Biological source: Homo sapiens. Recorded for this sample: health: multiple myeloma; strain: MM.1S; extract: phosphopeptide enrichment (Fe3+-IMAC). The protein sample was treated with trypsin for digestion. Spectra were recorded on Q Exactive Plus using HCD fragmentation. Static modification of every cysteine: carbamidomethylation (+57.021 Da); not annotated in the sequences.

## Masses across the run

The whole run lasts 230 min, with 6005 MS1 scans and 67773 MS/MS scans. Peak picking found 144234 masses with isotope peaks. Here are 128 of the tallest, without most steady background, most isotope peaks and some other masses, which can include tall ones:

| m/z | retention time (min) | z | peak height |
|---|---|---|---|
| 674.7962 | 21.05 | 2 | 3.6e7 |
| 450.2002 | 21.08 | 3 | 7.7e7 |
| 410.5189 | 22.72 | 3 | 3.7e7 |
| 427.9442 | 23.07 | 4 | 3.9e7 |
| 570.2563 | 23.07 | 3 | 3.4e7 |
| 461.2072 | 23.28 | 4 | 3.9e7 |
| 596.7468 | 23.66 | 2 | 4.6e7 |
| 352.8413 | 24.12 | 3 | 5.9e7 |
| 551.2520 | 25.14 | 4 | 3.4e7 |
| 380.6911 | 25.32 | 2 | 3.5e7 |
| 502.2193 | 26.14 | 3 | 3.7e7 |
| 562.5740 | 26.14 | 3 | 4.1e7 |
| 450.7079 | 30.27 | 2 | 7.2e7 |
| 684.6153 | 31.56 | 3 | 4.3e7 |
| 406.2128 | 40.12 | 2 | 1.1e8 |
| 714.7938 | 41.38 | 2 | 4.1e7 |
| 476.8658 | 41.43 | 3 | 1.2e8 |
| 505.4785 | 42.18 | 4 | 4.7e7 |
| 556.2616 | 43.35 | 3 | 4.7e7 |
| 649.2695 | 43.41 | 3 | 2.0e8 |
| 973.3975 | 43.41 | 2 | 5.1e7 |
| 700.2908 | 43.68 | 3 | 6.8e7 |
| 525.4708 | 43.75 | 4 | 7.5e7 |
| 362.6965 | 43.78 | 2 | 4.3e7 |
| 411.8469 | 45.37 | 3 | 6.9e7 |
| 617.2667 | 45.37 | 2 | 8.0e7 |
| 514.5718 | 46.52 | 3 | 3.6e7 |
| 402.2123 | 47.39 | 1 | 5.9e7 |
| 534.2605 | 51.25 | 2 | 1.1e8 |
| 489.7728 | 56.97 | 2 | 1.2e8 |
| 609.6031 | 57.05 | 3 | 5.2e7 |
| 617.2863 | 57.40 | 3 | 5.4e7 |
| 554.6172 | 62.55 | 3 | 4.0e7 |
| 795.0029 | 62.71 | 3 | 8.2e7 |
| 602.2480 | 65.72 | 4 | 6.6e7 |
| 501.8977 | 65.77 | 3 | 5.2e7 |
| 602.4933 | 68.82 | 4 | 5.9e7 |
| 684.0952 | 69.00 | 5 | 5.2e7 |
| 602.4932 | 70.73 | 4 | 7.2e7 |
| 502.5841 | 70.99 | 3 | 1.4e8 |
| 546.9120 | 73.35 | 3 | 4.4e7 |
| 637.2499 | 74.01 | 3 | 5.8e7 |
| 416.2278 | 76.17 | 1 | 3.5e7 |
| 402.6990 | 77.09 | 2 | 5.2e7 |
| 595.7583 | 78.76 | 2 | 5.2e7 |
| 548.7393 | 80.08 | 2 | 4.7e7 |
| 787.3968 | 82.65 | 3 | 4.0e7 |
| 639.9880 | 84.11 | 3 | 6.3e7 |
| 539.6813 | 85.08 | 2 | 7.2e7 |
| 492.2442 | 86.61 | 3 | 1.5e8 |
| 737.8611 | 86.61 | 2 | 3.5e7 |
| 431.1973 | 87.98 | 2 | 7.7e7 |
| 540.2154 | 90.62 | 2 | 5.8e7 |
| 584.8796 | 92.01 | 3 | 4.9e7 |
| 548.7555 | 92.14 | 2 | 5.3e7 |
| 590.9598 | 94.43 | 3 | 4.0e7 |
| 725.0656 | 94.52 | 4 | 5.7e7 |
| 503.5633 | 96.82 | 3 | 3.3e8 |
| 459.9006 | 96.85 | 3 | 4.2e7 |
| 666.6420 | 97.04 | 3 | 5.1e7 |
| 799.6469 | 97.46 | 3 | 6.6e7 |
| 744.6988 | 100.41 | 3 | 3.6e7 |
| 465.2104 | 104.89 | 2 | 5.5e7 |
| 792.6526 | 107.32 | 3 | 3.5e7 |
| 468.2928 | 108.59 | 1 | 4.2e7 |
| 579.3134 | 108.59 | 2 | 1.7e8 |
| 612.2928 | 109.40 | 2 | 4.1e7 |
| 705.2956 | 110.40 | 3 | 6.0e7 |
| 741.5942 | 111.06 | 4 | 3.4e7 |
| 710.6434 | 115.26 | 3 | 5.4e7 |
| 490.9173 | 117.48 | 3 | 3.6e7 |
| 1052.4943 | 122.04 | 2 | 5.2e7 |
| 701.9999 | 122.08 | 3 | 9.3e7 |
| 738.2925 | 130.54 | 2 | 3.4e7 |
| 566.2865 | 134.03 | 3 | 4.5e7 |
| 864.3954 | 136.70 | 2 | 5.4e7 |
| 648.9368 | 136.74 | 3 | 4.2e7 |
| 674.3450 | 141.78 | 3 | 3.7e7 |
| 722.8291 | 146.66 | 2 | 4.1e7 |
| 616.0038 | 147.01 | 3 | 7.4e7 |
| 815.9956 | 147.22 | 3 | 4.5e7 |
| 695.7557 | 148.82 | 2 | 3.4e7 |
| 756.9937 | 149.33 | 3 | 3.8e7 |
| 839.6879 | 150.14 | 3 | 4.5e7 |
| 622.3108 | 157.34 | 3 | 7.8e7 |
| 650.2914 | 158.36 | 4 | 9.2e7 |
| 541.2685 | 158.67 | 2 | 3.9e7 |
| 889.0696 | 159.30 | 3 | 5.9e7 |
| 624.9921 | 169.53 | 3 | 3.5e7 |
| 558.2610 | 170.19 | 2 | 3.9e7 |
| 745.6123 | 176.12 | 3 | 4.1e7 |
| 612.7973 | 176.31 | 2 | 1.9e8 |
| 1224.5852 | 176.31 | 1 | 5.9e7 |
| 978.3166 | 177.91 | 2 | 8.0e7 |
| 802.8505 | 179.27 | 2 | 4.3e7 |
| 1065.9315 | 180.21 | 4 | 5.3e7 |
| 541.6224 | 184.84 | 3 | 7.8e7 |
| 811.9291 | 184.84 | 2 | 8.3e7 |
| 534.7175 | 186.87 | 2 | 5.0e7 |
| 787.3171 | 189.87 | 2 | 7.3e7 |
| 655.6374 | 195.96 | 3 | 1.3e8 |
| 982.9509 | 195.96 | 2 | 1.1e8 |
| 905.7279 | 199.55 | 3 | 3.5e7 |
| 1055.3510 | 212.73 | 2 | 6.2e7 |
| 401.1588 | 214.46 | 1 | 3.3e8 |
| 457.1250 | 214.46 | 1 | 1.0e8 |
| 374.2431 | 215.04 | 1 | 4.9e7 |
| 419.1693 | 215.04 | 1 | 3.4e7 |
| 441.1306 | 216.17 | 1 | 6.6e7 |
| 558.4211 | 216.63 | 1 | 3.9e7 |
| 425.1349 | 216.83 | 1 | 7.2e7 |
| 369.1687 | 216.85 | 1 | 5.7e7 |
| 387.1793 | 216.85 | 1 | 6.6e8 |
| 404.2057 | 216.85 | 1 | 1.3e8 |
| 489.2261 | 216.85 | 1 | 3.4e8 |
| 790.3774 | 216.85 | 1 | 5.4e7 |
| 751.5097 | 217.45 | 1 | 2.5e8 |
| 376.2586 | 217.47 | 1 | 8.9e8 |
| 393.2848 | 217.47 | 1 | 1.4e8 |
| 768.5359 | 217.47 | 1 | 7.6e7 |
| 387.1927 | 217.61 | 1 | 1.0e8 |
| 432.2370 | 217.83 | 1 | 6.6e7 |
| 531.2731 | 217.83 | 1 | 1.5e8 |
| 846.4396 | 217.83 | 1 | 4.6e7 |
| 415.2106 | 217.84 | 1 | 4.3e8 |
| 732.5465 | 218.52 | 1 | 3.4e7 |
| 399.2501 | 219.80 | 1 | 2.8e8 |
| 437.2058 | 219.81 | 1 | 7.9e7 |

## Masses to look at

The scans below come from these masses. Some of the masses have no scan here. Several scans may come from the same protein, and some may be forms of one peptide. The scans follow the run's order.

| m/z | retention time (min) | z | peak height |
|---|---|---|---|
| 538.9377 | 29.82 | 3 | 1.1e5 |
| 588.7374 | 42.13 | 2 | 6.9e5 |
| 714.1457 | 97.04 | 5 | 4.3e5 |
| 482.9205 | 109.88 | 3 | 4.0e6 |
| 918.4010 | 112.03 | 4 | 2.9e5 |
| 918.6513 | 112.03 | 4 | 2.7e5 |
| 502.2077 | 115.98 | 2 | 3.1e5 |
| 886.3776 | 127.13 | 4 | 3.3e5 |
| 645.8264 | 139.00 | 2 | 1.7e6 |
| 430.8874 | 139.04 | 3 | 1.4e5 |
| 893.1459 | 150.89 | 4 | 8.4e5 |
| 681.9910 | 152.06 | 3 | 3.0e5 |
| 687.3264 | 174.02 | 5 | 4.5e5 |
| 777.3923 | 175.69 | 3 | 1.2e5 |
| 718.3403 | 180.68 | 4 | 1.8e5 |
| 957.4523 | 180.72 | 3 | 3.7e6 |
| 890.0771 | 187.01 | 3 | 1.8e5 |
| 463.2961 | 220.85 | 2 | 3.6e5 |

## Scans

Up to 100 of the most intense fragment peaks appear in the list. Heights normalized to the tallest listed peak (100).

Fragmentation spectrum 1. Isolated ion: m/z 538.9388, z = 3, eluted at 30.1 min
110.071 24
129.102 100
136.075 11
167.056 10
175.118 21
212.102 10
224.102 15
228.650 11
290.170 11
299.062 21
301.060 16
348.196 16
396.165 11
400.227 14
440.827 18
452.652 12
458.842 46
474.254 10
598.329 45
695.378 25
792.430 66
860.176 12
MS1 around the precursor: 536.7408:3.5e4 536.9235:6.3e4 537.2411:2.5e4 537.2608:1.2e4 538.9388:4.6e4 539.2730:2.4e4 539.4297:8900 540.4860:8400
Ion assignments: y1 at 175.118 | y3 at 400.227 | y5 at 598.329 | y6 at 695.378 | y6^2 at 348.196 | y7 at 792.430 | int(PGG) at 212.102
Candidate: TSS[Phospho]PGGKKPPPTPQR (confidence 60%); else TS[Phospho]SPGGKKPPPTPQR (confidence 20%); else T[Phospho]SSPGGKKPPPTPQR (confidence 10%)
Same sequence; the site is what is uncertain.
Protein: Ras-associated and pleckstrin homology domains-containing protein 1 (RAPH1, Q70E73)

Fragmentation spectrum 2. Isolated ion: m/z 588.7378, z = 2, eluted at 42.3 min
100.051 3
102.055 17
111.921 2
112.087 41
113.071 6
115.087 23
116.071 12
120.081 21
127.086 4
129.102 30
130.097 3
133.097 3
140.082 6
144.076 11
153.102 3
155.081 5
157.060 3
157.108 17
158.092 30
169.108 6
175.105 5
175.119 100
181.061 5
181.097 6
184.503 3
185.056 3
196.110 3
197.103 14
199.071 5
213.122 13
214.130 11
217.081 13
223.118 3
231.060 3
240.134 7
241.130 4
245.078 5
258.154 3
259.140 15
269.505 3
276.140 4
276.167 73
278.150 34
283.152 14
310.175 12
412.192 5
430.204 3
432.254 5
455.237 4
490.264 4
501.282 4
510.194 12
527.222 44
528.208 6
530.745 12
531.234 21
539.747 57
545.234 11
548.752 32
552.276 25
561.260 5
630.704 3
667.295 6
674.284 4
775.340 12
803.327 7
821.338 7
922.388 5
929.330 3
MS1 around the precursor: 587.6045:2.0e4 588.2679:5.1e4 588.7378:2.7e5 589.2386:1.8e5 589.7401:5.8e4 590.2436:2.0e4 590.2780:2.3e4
Ion assignments: y1 at 175.119 | y2 at 276.167 | y4 at 552.276 | b2 at 214.130 | y1-H2O at 157.108 | y1-NH3 at 158.092 | y2-H2O at 258.154 | y2-NH3 at 259.140 | y8-H3PO4 at 922.388 | b2-NH3 at 197.103 | b3-H3PO4 at 283.152 | b4-H3PO4 at 412.192 | b5-H3PO4 at 527.222 | b6-H3PO4 at 674.284 | b7-H3PO4 at 803.327 | parent-H3PO4^2 at 539.747 | int(ED-CO) at 217.081 | int(ED) at 245.078 | immonium E at 102.055 | immonium R-NH3 at 112.087 | immonium F at 120.081
Candidate: RGS[Phospho]EDFETR (confidence 99%)
Protein: BCLAF1 and THRAP3 family member 3 (BCLAF3, A2AJT9)

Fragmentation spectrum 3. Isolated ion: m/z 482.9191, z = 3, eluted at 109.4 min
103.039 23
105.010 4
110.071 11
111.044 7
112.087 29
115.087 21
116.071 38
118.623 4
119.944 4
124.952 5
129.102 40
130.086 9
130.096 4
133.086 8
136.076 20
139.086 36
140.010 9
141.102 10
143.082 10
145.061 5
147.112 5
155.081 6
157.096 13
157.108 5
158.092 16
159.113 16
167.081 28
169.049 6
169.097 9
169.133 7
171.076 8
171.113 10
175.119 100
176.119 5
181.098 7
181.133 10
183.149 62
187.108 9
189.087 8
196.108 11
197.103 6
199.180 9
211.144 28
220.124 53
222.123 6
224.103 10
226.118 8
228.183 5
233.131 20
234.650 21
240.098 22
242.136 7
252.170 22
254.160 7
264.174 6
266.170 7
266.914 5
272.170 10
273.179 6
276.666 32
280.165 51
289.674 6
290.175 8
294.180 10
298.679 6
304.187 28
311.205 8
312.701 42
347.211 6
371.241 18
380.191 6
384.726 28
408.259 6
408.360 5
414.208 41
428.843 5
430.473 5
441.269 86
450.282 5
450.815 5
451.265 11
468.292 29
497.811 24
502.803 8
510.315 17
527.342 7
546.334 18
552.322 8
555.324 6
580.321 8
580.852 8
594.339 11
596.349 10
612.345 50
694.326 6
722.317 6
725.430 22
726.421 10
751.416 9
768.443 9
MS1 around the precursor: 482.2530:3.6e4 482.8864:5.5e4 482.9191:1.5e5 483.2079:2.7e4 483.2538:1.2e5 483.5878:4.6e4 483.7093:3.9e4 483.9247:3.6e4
Ion assignments: y1 at 175.119 | y3 at 371.241 | y4 at 468.292 | y4^2 at 234.650 | y5 at 555.324 | y6 at 612.345 | y7 at 725.430 | b6 at 722.317 | y1-H2O at 157.108 | y1-NH3 at 158.092 | y4-H2O at 450.282 | y4-NH3 at 451.265 | y6-H2O at 594.339 | b4-H3PO4 at 414.208 | a6 at 694.326 | int(PPV) at 294.180 | immonium R-NH3 at 112.087
Candidate: RSTS[Phospho]PIIGSPPVR (confidence 75%); else RST[Phospho]SPIIGSPPVR (confidence 10%); else RS[Phospho]TSPIIGSPPVR (confidence 10%)
Same sequence; the site is what is uncertain.
Protein: Protein PAT1 homolog 1 (PATL1, Q86TB9)

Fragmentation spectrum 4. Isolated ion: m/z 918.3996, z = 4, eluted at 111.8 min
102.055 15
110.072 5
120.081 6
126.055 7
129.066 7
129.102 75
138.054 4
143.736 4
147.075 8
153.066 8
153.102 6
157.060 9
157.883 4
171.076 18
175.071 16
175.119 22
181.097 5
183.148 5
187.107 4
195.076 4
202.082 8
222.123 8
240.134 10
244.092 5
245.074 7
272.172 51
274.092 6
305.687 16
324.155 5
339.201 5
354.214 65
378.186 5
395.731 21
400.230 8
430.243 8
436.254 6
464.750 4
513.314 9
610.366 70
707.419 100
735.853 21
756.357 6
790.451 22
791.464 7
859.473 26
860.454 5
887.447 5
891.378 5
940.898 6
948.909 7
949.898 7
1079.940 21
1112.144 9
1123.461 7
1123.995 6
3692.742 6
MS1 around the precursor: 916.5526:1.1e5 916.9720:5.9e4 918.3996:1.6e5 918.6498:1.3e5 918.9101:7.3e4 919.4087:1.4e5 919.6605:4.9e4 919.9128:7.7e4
Ion assignments: y1 at 175.119 | y2 at 272.172 | y3 at 400.230 | y4 at 513.314 | y5 at 610.366 | y5^2 at 305.687 | y6 at 707.419 | y6^2 at 354.214 | b18^2 at 948.909 | y7-H3PO4 at 790.451 | y7-H3PO4^2 at 395.731 | b3-NH3 at 339.201 | int(SS-CO) at 147.075 | int(SS-H2O) at 157.060 | int(SS) at 175.071 | int(NS) at 202.082 | int(NE) at 244.092 | int(ED) at 245.074 | int(PPLQ) at 436.254 | immonium E at 102.055 | immonium F at 120.081
Candidate: KLNSSSSSSSNSSNEREDFDSTSSSSST[Phospho]PPLQPR picked at isotope +1 (confidence 85%); else none of these (confidence 15%)
Protein: Cullin-4B (CUL4B, Q13620)

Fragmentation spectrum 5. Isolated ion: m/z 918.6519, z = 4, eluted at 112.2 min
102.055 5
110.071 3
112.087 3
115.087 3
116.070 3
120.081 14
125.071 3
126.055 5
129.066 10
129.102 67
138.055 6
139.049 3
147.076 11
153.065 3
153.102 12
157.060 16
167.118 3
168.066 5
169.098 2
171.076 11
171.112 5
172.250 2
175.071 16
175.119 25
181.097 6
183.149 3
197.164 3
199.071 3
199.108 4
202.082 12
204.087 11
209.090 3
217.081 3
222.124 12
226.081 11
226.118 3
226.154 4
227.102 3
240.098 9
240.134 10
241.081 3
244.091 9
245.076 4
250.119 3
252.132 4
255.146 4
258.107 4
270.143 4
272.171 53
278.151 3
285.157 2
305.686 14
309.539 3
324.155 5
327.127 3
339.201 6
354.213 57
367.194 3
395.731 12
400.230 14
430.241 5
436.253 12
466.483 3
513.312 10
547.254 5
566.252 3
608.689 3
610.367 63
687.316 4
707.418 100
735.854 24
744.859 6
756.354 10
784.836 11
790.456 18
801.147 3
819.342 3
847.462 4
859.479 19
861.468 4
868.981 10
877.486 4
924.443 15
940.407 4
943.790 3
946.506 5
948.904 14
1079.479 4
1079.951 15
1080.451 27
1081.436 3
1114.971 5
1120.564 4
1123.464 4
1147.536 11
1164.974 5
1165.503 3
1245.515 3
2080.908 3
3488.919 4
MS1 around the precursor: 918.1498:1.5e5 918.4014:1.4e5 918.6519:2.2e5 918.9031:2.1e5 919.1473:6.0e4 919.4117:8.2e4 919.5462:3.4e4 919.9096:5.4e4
Ion assignments: y1 at 175.119 | y2 at 272.171 | y3 at 400.230 | y4 at 513.312 | y5 at 610.367 | y5^2 at 305.686 | y6 at 707.418 | y6^2 at 354.213 | b11 at 1079.479 | b18^2 at 948.904 | b20^2 at 1079.951 | b21^2 at 1123.464 | y2-NH3 at 255.146 | y7-H3PO4 at 790.456 | y7-H3PO4^2 at 395.731 | y8-H3PO4 at 877.486 | b3-NH3 at 339.201 | b18-NH3^2 at 940.407 | b21-NH3^2 at 1114.971 | b22-H2O^2 at 1164.974 | int(SS-CO) at 147.076 | int(SS-H2O) at 157.060 | int(SS) at 175.071 | int(NS) at 202.082 | int(ED-CO) at 217.081 | int(NE-H2O) at 226.081 | int(QP) at 226.118 | int(NE) at 244.091 | int(ED) at 245.076 | int(PPLQ) at 436.253 | immonium E at 102.055 | immonium R-NH3 at 112.087 | immonium F at 120.081 | b20^2 iso1 at 1080.451
Candidate: KLNSSSSSSSNSSNEREDFDSTSSSSST[Phospho]PPLQPR picked at isotope +2 (confidence 90%)
Protein: Cullin-4B (CUL4B, Q13620)

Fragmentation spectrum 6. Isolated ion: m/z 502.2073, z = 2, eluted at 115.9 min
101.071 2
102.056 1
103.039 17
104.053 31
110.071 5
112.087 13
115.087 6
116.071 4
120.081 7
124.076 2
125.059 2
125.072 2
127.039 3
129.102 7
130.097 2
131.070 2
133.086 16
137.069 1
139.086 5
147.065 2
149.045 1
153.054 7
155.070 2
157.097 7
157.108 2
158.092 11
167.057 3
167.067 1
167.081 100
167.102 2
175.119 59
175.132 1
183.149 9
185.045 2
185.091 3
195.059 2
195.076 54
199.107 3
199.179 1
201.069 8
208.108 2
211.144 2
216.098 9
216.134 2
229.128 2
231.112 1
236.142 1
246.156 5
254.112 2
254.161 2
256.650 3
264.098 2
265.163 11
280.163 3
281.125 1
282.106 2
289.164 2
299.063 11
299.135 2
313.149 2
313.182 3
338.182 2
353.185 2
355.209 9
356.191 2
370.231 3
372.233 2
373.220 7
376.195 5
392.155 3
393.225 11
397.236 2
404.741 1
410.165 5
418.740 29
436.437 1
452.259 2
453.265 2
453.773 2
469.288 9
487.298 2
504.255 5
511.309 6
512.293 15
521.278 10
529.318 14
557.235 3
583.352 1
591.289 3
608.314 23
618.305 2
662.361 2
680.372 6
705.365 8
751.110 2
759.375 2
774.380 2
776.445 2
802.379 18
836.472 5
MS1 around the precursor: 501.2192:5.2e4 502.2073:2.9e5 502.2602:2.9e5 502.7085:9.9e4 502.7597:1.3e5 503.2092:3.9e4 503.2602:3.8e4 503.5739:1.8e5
Ion assignments: y1 at 175.119 | y2 at 246.156 | y3 at 393.225 | y4 at 521.278 | y5 at 608.314 | y6 at 705.365 | y6^2 at 353.185 | y1-H2O at 157.108 | y1-NH3 at 158.092 | y2-NH3 at 229.128 | y3-NH3 at 376.195 | y4-NH3 at 504.255 | y5-NH3 at 591.289 | y7-H3PO4 at 774.380 | b2-H3PO4 at 201.069 | int(PSQ) at 313.149 | immonium Q at 101.071 | immonium M at 104.053 | immonium R-NH3 at 112.087 | immonium F at 120.081
Candidate: MS[Phospho]PSQFAR (confidence 99%)
Protein: Protein PAT1 homolog 1 (PATL1, Q86TB9)

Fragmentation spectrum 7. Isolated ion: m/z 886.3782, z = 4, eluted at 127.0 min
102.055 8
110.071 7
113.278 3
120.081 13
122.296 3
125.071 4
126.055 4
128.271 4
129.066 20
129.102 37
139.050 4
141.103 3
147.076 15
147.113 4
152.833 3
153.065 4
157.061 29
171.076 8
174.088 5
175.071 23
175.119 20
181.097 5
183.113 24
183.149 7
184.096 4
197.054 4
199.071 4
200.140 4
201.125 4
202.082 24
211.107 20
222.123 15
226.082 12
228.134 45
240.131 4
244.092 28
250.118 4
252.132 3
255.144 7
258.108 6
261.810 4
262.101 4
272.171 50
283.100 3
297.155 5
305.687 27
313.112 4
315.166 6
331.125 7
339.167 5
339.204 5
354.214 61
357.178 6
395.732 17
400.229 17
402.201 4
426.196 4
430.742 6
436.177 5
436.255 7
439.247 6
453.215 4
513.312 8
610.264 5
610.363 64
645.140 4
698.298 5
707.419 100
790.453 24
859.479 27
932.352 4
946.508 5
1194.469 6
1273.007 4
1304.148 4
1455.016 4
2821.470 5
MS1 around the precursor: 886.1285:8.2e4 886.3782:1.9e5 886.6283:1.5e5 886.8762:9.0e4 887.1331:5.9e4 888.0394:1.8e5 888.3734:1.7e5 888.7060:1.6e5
Ion assignments: y1 at 175.119 | y2 at 272.171 | y3 at 400.229 | y4 at 513.312 | y5 at 610.363 | y5^2 at 305.687 | y6 at 707.419 | y6^2 at 354.214 | b2 at 228.134 | b3 at 315.166 | b4 at 402.201 | y2-NH3 at 255.144 | y7-H3PO4 at 790.453 | y7-H3PO4^2 at 395.732 | y8-H3PO4^2 at 439.247 | y11-NH3^2 at 610.264 | b2-NH3 at 211.107 | b3-H2O at 297.155 | a2 at 200.140 | int(SS-CO) at 147.076 | int(SS-H2O) at 157.061 | int(NS-CO) at 174.088 | int(SS) at 175.071 | int(NS) at 202.082 | int(NE-H2O) at 226.082 | int(NE) at 244.092 | int(SSS) at 262.101 | int(SNE-H2O) at 313.112 | int(SNE) at 331.125 | int(PLQ) at 339.204 | int(PPLQ) at 436.255 | immonium E at 102.055 | immonium F at 120.081
Candidate: LNSSSSSSSNSSNEREDFDSTSSSSST[Phospho]PPLQPR picked at isotope +1 (confidence 90%)
Protein: Cullin-4B (CUL4B, Q13620)

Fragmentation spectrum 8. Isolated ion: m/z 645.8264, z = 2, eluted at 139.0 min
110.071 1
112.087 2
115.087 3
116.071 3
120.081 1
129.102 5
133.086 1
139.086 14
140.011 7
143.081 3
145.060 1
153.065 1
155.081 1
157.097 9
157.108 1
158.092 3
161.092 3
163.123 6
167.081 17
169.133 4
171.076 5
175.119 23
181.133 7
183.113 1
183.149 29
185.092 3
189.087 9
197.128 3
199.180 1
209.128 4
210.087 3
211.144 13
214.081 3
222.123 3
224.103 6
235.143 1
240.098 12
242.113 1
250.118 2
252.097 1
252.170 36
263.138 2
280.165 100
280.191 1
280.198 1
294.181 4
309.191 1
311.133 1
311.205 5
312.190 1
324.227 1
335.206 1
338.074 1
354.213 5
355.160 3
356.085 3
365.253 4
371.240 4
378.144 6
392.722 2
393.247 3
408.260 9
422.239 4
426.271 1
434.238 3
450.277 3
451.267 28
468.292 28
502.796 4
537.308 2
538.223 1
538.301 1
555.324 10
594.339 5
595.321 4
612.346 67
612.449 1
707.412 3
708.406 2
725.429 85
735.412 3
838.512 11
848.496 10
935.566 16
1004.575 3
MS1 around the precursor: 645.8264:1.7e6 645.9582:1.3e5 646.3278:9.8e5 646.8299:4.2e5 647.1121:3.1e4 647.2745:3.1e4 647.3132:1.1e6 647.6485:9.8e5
Ion assignments: y1 at 175.119 | y3 at 371.240 | y4 at 468.292 | y5 at 555.324 | y6 at 612.346 | y7 at 725.429 | y8 at 838.512 | y9 at 935.566 | b2 at 189.087 | b3 at 356.085 | y1-H2O at 157.108 | y1-NH3 at 158.092 | y3-NH3 at 354.213 | y4-NH3 at 451.267 | y5-H2O at 537.308 | y5-NH3 at 538.301 | y6-H2O at 594.339 | y6-NH3 at 595.321 | y7-H2O at 707.412 | y7-NH3 at 708.406 | y10-H3PO4^2 at 502.796 | b2-H2O at 171.076 | b3-H2O at 338.074 | b4-H3PO4 at 355.160 | a2 at 161.092 | int(GS) at 145.060 | int(SP-CO) at 157.097 | int(SP-H2O) at 167.081 | int(PV-CO) at 169.133 | int(PI-CO) at 183.149 | int(SP) at 185.092 | int(PV) at 197.128 | int(PI) at 211.144 | int(GSP-H2O) at 224.103 | int(GSP) at 242.113 | int(PPV) at 294.181 | int(PII) at 324.227 | int(S[Phospho]PI) at 378.144 | immonium R-NH3 at 112.087
Candidate: STS[Phospho]PIIGSPPVR (confidence 99%)
Protein: Protein PAT1 homolog 1 (PATL1, Q86TB9)

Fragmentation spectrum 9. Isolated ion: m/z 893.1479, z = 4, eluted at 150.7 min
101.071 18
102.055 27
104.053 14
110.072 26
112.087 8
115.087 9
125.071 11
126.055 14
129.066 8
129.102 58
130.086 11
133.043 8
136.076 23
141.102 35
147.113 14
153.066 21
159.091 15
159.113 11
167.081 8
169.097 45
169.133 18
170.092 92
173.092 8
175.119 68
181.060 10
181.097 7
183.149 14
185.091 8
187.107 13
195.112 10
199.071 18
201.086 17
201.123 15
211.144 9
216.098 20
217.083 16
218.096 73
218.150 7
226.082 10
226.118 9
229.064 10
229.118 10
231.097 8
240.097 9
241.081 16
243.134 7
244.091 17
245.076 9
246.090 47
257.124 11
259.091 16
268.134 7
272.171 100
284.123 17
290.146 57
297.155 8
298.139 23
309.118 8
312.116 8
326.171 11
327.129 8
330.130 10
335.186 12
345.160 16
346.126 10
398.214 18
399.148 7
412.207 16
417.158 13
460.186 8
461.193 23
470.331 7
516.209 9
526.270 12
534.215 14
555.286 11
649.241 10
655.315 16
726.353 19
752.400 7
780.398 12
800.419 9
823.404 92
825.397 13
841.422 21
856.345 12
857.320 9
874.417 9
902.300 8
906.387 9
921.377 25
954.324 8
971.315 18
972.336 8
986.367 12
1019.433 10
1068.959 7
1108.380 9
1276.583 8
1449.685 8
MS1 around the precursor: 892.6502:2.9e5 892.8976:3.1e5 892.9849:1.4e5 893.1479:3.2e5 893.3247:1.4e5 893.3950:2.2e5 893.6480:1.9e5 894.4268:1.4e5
Ion assignments: y1 at 175.119 | y11 at 1276.583 | y15^2 at 825.397 | b5-H3PO4 at 555.286 | b7-H3PO4 at 780.398 | immonium Q at 101.071 | immonium E at 102.055 | immonium R-NH3 at 112.087 | immonium C(cam) at 133.043
Candidate: RESIS[Phospho]PQPADSACSSPAPSTGKVEAALNENTCR picked at isotope +2 (confidence 20%); else RES[Phospho]ISPQPADSACSSPAPSTGKVEAALNEN[Deamidated]TCR picked at isotope +1 (confidence 5%); else RES[Phospho]ISPQPADSACSSPAPSTGKVEAALN[Deamidated]ENTCR picked at isotope +1 (confidence 5%); else none of these (confidence 70%)
Protein: Sentrin-specific protease 6 (SENP6, Q9GZR1), if the peptide is right

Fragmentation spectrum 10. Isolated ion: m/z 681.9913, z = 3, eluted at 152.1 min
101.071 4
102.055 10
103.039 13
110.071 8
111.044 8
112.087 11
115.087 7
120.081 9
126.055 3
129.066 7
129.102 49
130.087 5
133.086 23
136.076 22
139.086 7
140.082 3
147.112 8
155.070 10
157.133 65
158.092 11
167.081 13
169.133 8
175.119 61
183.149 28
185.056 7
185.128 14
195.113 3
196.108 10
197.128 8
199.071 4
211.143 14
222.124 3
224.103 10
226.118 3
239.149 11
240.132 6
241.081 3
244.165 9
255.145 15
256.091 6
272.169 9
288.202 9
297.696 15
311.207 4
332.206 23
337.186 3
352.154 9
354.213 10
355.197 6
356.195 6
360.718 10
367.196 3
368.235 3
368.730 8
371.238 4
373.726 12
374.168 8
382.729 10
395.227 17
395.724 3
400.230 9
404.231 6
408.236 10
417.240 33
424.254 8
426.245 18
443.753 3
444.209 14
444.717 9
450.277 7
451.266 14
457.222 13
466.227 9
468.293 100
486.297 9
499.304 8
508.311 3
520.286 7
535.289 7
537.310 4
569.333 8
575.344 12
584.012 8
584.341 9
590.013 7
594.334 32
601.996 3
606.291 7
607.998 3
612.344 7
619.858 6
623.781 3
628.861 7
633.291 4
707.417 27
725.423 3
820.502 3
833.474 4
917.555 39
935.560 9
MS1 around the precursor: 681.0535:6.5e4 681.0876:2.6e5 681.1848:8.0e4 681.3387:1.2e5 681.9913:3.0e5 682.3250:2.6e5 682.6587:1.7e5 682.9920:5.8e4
Compared with scan 8, the neutral mass is about 753.31 Da heavier. Recurring here: that scan's y1, y3 and y4.
Ion assignments: y1 at 175.119 | y3 at 371.238 | y4 at 468.293 | b2 at 185.128 | b5^2 at 297.696 | y1-NH3 at 158.092 | y3-NH3 at 354.213 | y4-NH3 at 451.266 | y5-H3PO4 at 537.310 | y6-H3PO4 at 594.334 | y7-H3PO4 at 707.417 | y8-H3PO4 at 820.502 | y9-H3PO4 at 917.555 | y11-H2O^2 at 633.291 | b6-H3PO4^2 at 332.206 | b7-H3PO4^2 at 382.729 | b8-H3PO4^2 at 466.227 | a2 at 157.133 | immonium R-NH3 at 112.087
Candidate: ALPRRS[Phospho]TS[Phospho]PIIGS[Phospho]PPVR (confidence 85%); else ALPRRST[Phospho]S[Phospho]PIIGS[Phospho]PPVR (confidence 10%)
Same sequence; the site is what is uncertain.
Protein: Protein PAT1 homolog 1 (PATL1, Q86TB9)

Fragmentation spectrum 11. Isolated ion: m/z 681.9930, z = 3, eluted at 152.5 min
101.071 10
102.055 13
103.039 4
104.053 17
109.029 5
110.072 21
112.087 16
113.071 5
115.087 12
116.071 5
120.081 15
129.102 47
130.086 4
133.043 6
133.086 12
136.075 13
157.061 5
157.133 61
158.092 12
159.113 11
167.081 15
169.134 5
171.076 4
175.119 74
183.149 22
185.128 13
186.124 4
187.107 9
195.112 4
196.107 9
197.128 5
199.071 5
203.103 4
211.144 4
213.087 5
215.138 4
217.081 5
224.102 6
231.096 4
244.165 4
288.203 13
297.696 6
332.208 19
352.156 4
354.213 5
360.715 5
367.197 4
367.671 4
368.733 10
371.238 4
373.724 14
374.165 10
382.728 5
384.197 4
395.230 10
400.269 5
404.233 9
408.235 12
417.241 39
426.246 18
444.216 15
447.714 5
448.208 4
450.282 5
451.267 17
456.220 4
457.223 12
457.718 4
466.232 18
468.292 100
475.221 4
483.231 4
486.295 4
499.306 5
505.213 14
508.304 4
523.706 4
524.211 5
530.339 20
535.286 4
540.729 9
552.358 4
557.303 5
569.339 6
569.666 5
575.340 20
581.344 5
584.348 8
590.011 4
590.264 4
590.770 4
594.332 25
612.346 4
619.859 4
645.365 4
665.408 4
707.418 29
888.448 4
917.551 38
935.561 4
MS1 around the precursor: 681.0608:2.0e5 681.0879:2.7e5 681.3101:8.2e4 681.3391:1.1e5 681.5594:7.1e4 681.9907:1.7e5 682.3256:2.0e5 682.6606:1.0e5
The same precursor as scan 10 and at about the same time. The peaks in common include that scan's b2, b5^2, y1, y3 and y4.
Ion assignments: y1 at 175.119 | y3 at 371.238 | y3^2 at 186.124 | y4 at 468.292 | b2 at 185.128 | b5^2 at 297.696 | y1-NH3 at 158.092 | y3-NH3 at 354.213 | y4-H2O at 450.282 | y4-NH3 at 451.267 | y6-H3PO4 at 594.332 | y7-H3PO4 at 707.418 | y9-H3PO4 at 917.551 | b6-H3PO4^2 at 332.208 | b7-H3PO4^2 at 382.728 | b8-H3PO4^2 at 466.232 | a2 at 157.133 | immonium R-NH3 at 112.087
Candidate: ALPRRS[Phospho]TS[Phospho]PIIGS[Phospho]PPVR (confidence 85%); else ALPRRST[Phospho]S[Phospho]PIIGS[Phospho]PPVR (confidence 10%)
Same sequence; the site is what is uncertain.
Protein: Protein PAT1 homolog 1 (PATL1, Q86TB9)

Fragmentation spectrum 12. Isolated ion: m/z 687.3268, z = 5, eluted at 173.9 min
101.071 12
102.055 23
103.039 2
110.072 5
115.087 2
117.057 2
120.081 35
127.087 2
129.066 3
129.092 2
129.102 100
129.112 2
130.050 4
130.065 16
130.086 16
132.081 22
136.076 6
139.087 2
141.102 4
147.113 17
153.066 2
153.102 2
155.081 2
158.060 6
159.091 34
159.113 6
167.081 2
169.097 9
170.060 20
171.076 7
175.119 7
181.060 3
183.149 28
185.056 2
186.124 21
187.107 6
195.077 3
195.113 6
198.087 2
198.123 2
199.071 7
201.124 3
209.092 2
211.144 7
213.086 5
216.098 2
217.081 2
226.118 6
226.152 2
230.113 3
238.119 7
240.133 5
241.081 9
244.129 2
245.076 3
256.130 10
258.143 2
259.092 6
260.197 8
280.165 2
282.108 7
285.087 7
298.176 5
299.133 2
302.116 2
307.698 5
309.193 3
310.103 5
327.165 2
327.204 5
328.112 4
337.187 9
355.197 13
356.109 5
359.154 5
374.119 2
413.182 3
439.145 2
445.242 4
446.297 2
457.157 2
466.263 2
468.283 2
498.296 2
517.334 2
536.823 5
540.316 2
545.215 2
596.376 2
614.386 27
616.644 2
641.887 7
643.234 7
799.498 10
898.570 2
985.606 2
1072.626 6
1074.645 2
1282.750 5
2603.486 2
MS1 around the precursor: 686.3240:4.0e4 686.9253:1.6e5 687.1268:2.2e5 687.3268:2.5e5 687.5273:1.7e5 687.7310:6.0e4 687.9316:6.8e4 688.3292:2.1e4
Ion assignments: -
Candidate: unknown

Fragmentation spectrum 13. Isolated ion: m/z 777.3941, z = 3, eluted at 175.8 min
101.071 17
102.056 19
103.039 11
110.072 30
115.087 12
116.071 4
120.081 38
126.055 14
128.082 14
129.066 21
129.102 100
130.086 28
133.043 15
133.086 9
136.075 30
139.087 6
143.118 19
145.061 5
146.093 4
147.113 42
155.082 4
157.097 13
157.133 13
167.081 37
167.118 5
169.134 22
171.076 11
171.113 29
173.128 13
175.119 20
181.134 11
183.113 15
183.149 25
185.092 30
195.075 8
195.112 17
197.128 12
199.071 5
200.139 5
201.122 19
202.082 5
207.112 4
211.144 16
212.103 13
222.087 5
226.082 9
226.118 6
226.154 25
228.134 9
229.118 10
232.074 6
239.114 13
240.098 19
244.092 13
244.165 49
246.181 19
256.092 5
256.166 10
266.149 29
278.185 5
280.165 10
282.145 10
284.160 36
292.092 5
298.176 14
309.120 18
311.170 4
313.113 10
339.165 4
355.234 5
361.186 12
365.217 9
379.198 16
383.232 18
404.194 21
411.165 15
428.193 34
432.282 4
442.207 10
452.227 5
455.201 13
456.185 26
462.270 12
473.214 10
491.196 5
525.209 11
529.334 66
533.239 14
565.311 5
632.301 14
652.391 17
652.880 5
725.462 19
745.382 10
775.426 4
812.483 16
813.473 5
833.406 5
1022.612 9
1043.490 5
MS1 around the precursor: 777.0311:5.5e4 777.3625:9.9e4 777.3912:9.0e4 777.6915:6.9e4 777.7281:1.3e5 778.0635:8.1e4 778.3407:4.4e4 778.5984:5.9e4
Ion assignments: y1 at 147.113 | y2 at 246.181 | y3^2 at 173.128 | y4 at 432.282 | y5 at 529.334 | y7 at 725.462 | y8 at 812.483 | y1-H2O at 129.102 | y1-NH3 at 130.086 | y5-H2O^2 at 256.166 | b2-H2O at 239.114 | b2-NH3 at 240.098 | b4-H2O at 473.214 | a1 at 101.071 | int(SPV-H2O) at 266.149 | int(PLS-H2O) at 280.165 | int(SPV) at 284.160 | int(PLS) at 298.176 | immonium F at 120.081 | immonium C(cam) at 133.043
Candidate: QQSFCAKPPPS[Phospho]PLSPVPSVVK (confidence 50%); else QQS[Phospho]FCAKPPPSPLSPVPSVVK (confidence 35%)
Same sequence; the site is what is uncertain.
Protein: Ras-associated and pleckstrin homology domains-containing protein 1 (RAPH1, Q70E73)

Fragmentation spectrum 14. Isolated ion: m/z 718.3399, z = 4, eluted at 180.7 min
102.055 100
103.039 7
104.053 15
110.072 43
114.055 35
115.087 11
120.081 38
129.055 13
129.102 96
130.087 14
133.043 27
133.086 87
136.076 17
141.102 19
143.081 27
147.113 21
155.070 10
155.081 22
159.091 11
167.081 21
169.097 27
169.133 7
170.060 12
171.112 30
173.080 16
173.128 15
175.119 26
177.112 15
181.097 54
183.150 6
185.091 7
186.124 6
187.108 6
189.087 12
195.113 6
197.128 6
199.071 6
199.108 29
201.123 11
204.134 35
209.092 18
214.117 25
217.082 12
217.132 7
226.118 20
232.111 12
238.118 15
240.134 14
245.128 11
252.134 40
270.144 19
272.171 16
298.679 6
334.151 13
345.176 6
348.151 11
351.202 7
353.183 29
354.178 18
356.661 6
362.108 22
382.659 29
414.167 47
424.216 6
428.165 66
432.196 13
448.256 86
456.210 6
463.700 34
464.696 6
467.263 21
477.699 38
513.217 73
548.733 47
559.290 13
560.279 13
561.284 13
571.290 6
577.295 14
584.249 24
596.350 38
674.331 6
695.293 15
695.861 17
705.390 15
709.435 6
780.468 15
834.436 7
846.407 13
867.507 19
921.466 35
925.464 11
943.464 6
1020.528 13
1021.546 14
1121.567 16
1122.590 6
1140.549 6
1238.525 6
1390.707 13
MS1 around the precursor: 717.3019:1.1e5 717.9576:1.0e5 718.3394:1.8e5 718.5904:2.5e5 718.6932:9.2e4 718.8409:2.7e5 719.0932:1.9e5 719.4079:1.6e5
Ion assignments: y1 at 147.113 | y2 at 204.134 | y3 at 351.202 | y4 at 448.256 | y5 at 577.295 | y6 at 705.390 | y7 at 834.436 | y8 at 921.466 | y9 at 1020.528 | y10 at 1121.567 | y10^2 at 561.284 | y13 at 1390.707 | y13^2 at 695.861 | b1 at 114.055 | y1-H2O at 129.102 | y1-NH3 at 130.087 | y2-H2O at 186.124 | y2-NH3 at 187.108 | y5-H2O at 559.290 | y5-NH3 at 560.279 | int(AAA) at 214.117 | int(AAP) at 240.134 | int(APT-H2O) at 252.134 | int(APT) at 270.144 | int(SEK) at 345.176 | int(PPS[Phospho]) at 362.108 | int(PPS[Phospho]PVH) at 695.293 | immonium E at 102.055 | immonium H at 110.072 | immonium F at 120.081 | immonium C(cam) at 133.043
Candidate: [Acetyl]-AEPPS[Phospho]PVHCVAAAAPTATVSEKEPFGK (confidence 90%)
Protein: Lysine-specific demethylase RSBN1L (RSBN1L, Q6PCB5)

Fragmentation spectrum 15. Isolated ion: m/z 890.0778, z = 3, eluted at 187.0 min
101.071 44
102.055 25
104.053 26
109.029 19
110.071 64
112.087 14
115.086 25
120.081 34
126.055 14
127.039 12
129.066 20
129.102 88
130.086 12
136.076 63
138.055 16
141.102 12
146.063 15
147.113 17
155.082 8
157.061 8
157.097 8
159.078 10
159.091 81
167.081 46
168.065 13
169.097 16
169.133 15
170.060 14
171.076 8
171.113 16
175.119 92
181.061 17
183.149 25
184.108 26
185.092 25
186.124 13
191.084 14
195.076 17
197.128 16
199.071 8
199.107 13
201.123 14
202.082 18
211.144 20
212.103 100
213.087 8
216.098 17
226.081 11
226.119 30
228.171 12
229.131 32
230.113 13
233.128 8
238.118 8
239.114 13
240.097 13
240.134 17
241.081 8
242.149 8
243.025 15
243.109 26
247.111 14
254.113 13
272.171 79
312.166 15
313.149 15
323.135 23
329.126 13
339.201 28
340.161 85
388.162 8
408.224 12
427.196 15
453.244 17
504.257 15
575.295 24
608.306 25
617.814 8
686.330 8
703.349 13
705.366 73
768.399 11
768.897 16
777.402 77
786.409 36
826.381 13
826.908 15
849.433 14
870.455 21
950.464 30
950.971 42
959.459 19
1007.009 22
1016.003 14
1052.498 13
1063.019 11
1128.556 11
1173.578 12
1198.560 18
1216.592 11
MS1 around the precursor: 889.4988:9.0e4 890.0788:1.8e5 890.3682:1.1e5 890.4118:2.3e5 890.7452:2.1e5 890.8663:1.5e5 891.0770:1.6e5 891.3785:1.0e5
Against scan 6, the neutral mass is about 1664.81 Da heavier. Recurring here: scan 6's y1, y5 and y6.
Ion assignments: y1 at 175.119 | y5 at 608.306 | y6 at 705.366 | y14^2 at 826.381 | y2-NH3 at 229.131 | y4-NH3 at 504.257 | y14-H3PO4^2 at 777.402 | y16-H3PO4^2 at 870.455 | y17-H3PO4^2 at 950.464 | y18-H3PO4^2 at 1007.009 | y21-H2O^2 at 1216.592 | b22-H3PO4^2 at 1198.560 | a2 at 191.084 | int(PSQ) at 313.149 | int(PLQ) at 339.201 | int(PNQ) at 340.161 | int(SPNQ) at 427.196 | int(PNQL) at 453.244 | immonium Q at 101.071 | immonium M at 104.053 | immonium R-NH3 at 112.087 | immonium F at 120.081 | y17-H3PO4^2 iso1 at 950.971
Candidate: MSPNQLCSVPLQPGRMS[Phospho]PSQFAR (confidence 80%); else MSPNQLCS[Phospho]VPLQPGRMSPSQFAR (confidence 5%); else none of these (confidence 15%)
Same sequence; the site is what is uncertain.
Protein: a variant or close relative of Protein PAT1 homolog 1 (PATL1, Q86TB9)

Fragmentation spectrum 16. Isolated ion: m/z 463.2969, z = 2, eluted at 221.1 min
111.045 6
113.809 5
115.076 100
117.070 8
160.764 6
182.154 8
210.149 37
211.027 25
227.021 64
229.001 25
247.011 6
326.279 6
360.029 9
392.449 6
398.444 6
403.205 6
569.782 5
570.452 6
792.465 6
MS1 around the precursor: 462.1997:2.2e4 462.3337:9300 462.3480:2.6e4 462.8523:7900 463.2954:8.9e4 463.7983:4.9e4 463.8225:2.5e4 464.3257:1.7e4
Ion assignments: -
Candidate: no confident match

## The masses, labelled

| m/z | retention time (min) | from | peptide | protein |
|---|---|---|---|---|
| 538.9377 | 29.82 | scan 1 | TSS[Phospho]PGGKKPPPTPQR (site uncertain) | RAPH1 |
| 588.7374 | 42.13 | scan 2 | RGS[Phospho]EDFETR | BCLAF3 |
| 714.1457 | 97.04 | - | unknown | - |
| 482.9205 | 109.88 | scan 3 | RSTS[Phospho]PIIGSPPVR (site uncertain) | PATL1 |
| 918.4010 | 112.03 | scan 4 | KLNSSSSSSSNSSNEREDFDSTSSSSST[Phospho]PPLQPR picked at isotope +1 | CUL4B |
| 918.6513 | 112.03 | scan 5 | KLNSSSSSSSNSSNEREDFDSTSSSSST[Phospho]PPLQPR picked at isotope +2 | CUL4B |
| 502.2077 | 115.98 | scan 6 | MS[Phospho]PSQFAR | PATL1 |
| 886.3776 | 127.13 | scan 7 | LNSSSSSSSNSSNEREDFDSTSSSSST[Phospho]PPLQPR picked at isotope +1 | CUL4B |
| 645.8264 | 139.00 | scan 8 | STS[Phospho]PIIGSPPVR | PATL1 |
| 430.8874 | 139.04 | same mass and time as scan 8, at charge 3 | STS[Phospho]PIIGSPPVR | PATL1 |
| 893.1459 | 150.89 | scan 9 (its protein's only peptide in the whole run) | RESIS[Phospho]PQPADSACSSPAPSTGKVEAALNENTCR picked at isotope +2 (only a guess) | SENP6, if the peptide is right (rests on one peptide) |
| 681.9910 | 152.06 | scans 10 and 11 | ALPRRS[Phospho]TS[Phospho]PIIGS[Phospho]PPVR (site uncertain) | PATL1 |
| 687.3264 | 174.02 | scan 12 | unknown | - |
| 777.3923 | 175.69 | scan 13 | QQSFCAKPPPS[Phospho]PLSPVPSVVK (site uncertain) | RAPH1 |
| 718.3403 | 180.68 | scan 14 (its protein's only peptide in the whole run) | [Acetyl]-AEPPS[Phospho]PVHCVAAAAPTATVSEKEPFGK | RSBN1L (rests on one peptide) |
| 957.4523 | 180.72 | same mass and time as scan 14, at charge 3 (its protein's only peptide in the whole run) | [Acetyl]-AEPPS[Phospho]PVHCVAAAAPTATVSEKEPFGK | RSBN1L (rests on one peptide) |
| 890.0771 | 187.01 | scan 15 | MSPNQLCSVPLQPGRMS[Phospho]PSQFAR (site uncertain) | a variant or close relative of PATL1 |
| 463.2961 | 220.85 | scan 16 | unknown | - |

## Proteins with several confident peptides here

- Scans 1 and 13: 2 peptides of Ras-associated and pleckstrin homology domains-containing protein 1 (RAPH1, Q70E73). These scans cover residues 843-863 and 963-977 of its 1250 residues.
- Scans 3, 6, 8, 10, 11 and 15: 5 peptides of Protein PAT1 homolog 1 (PATL1, Q86TB9) or of its close relatives.
- Scans 4, 5 and 7: 2 peptides of Cullin-4B (CUL4B, Q13620). These scans cover residues 58-91 of its 913 residues.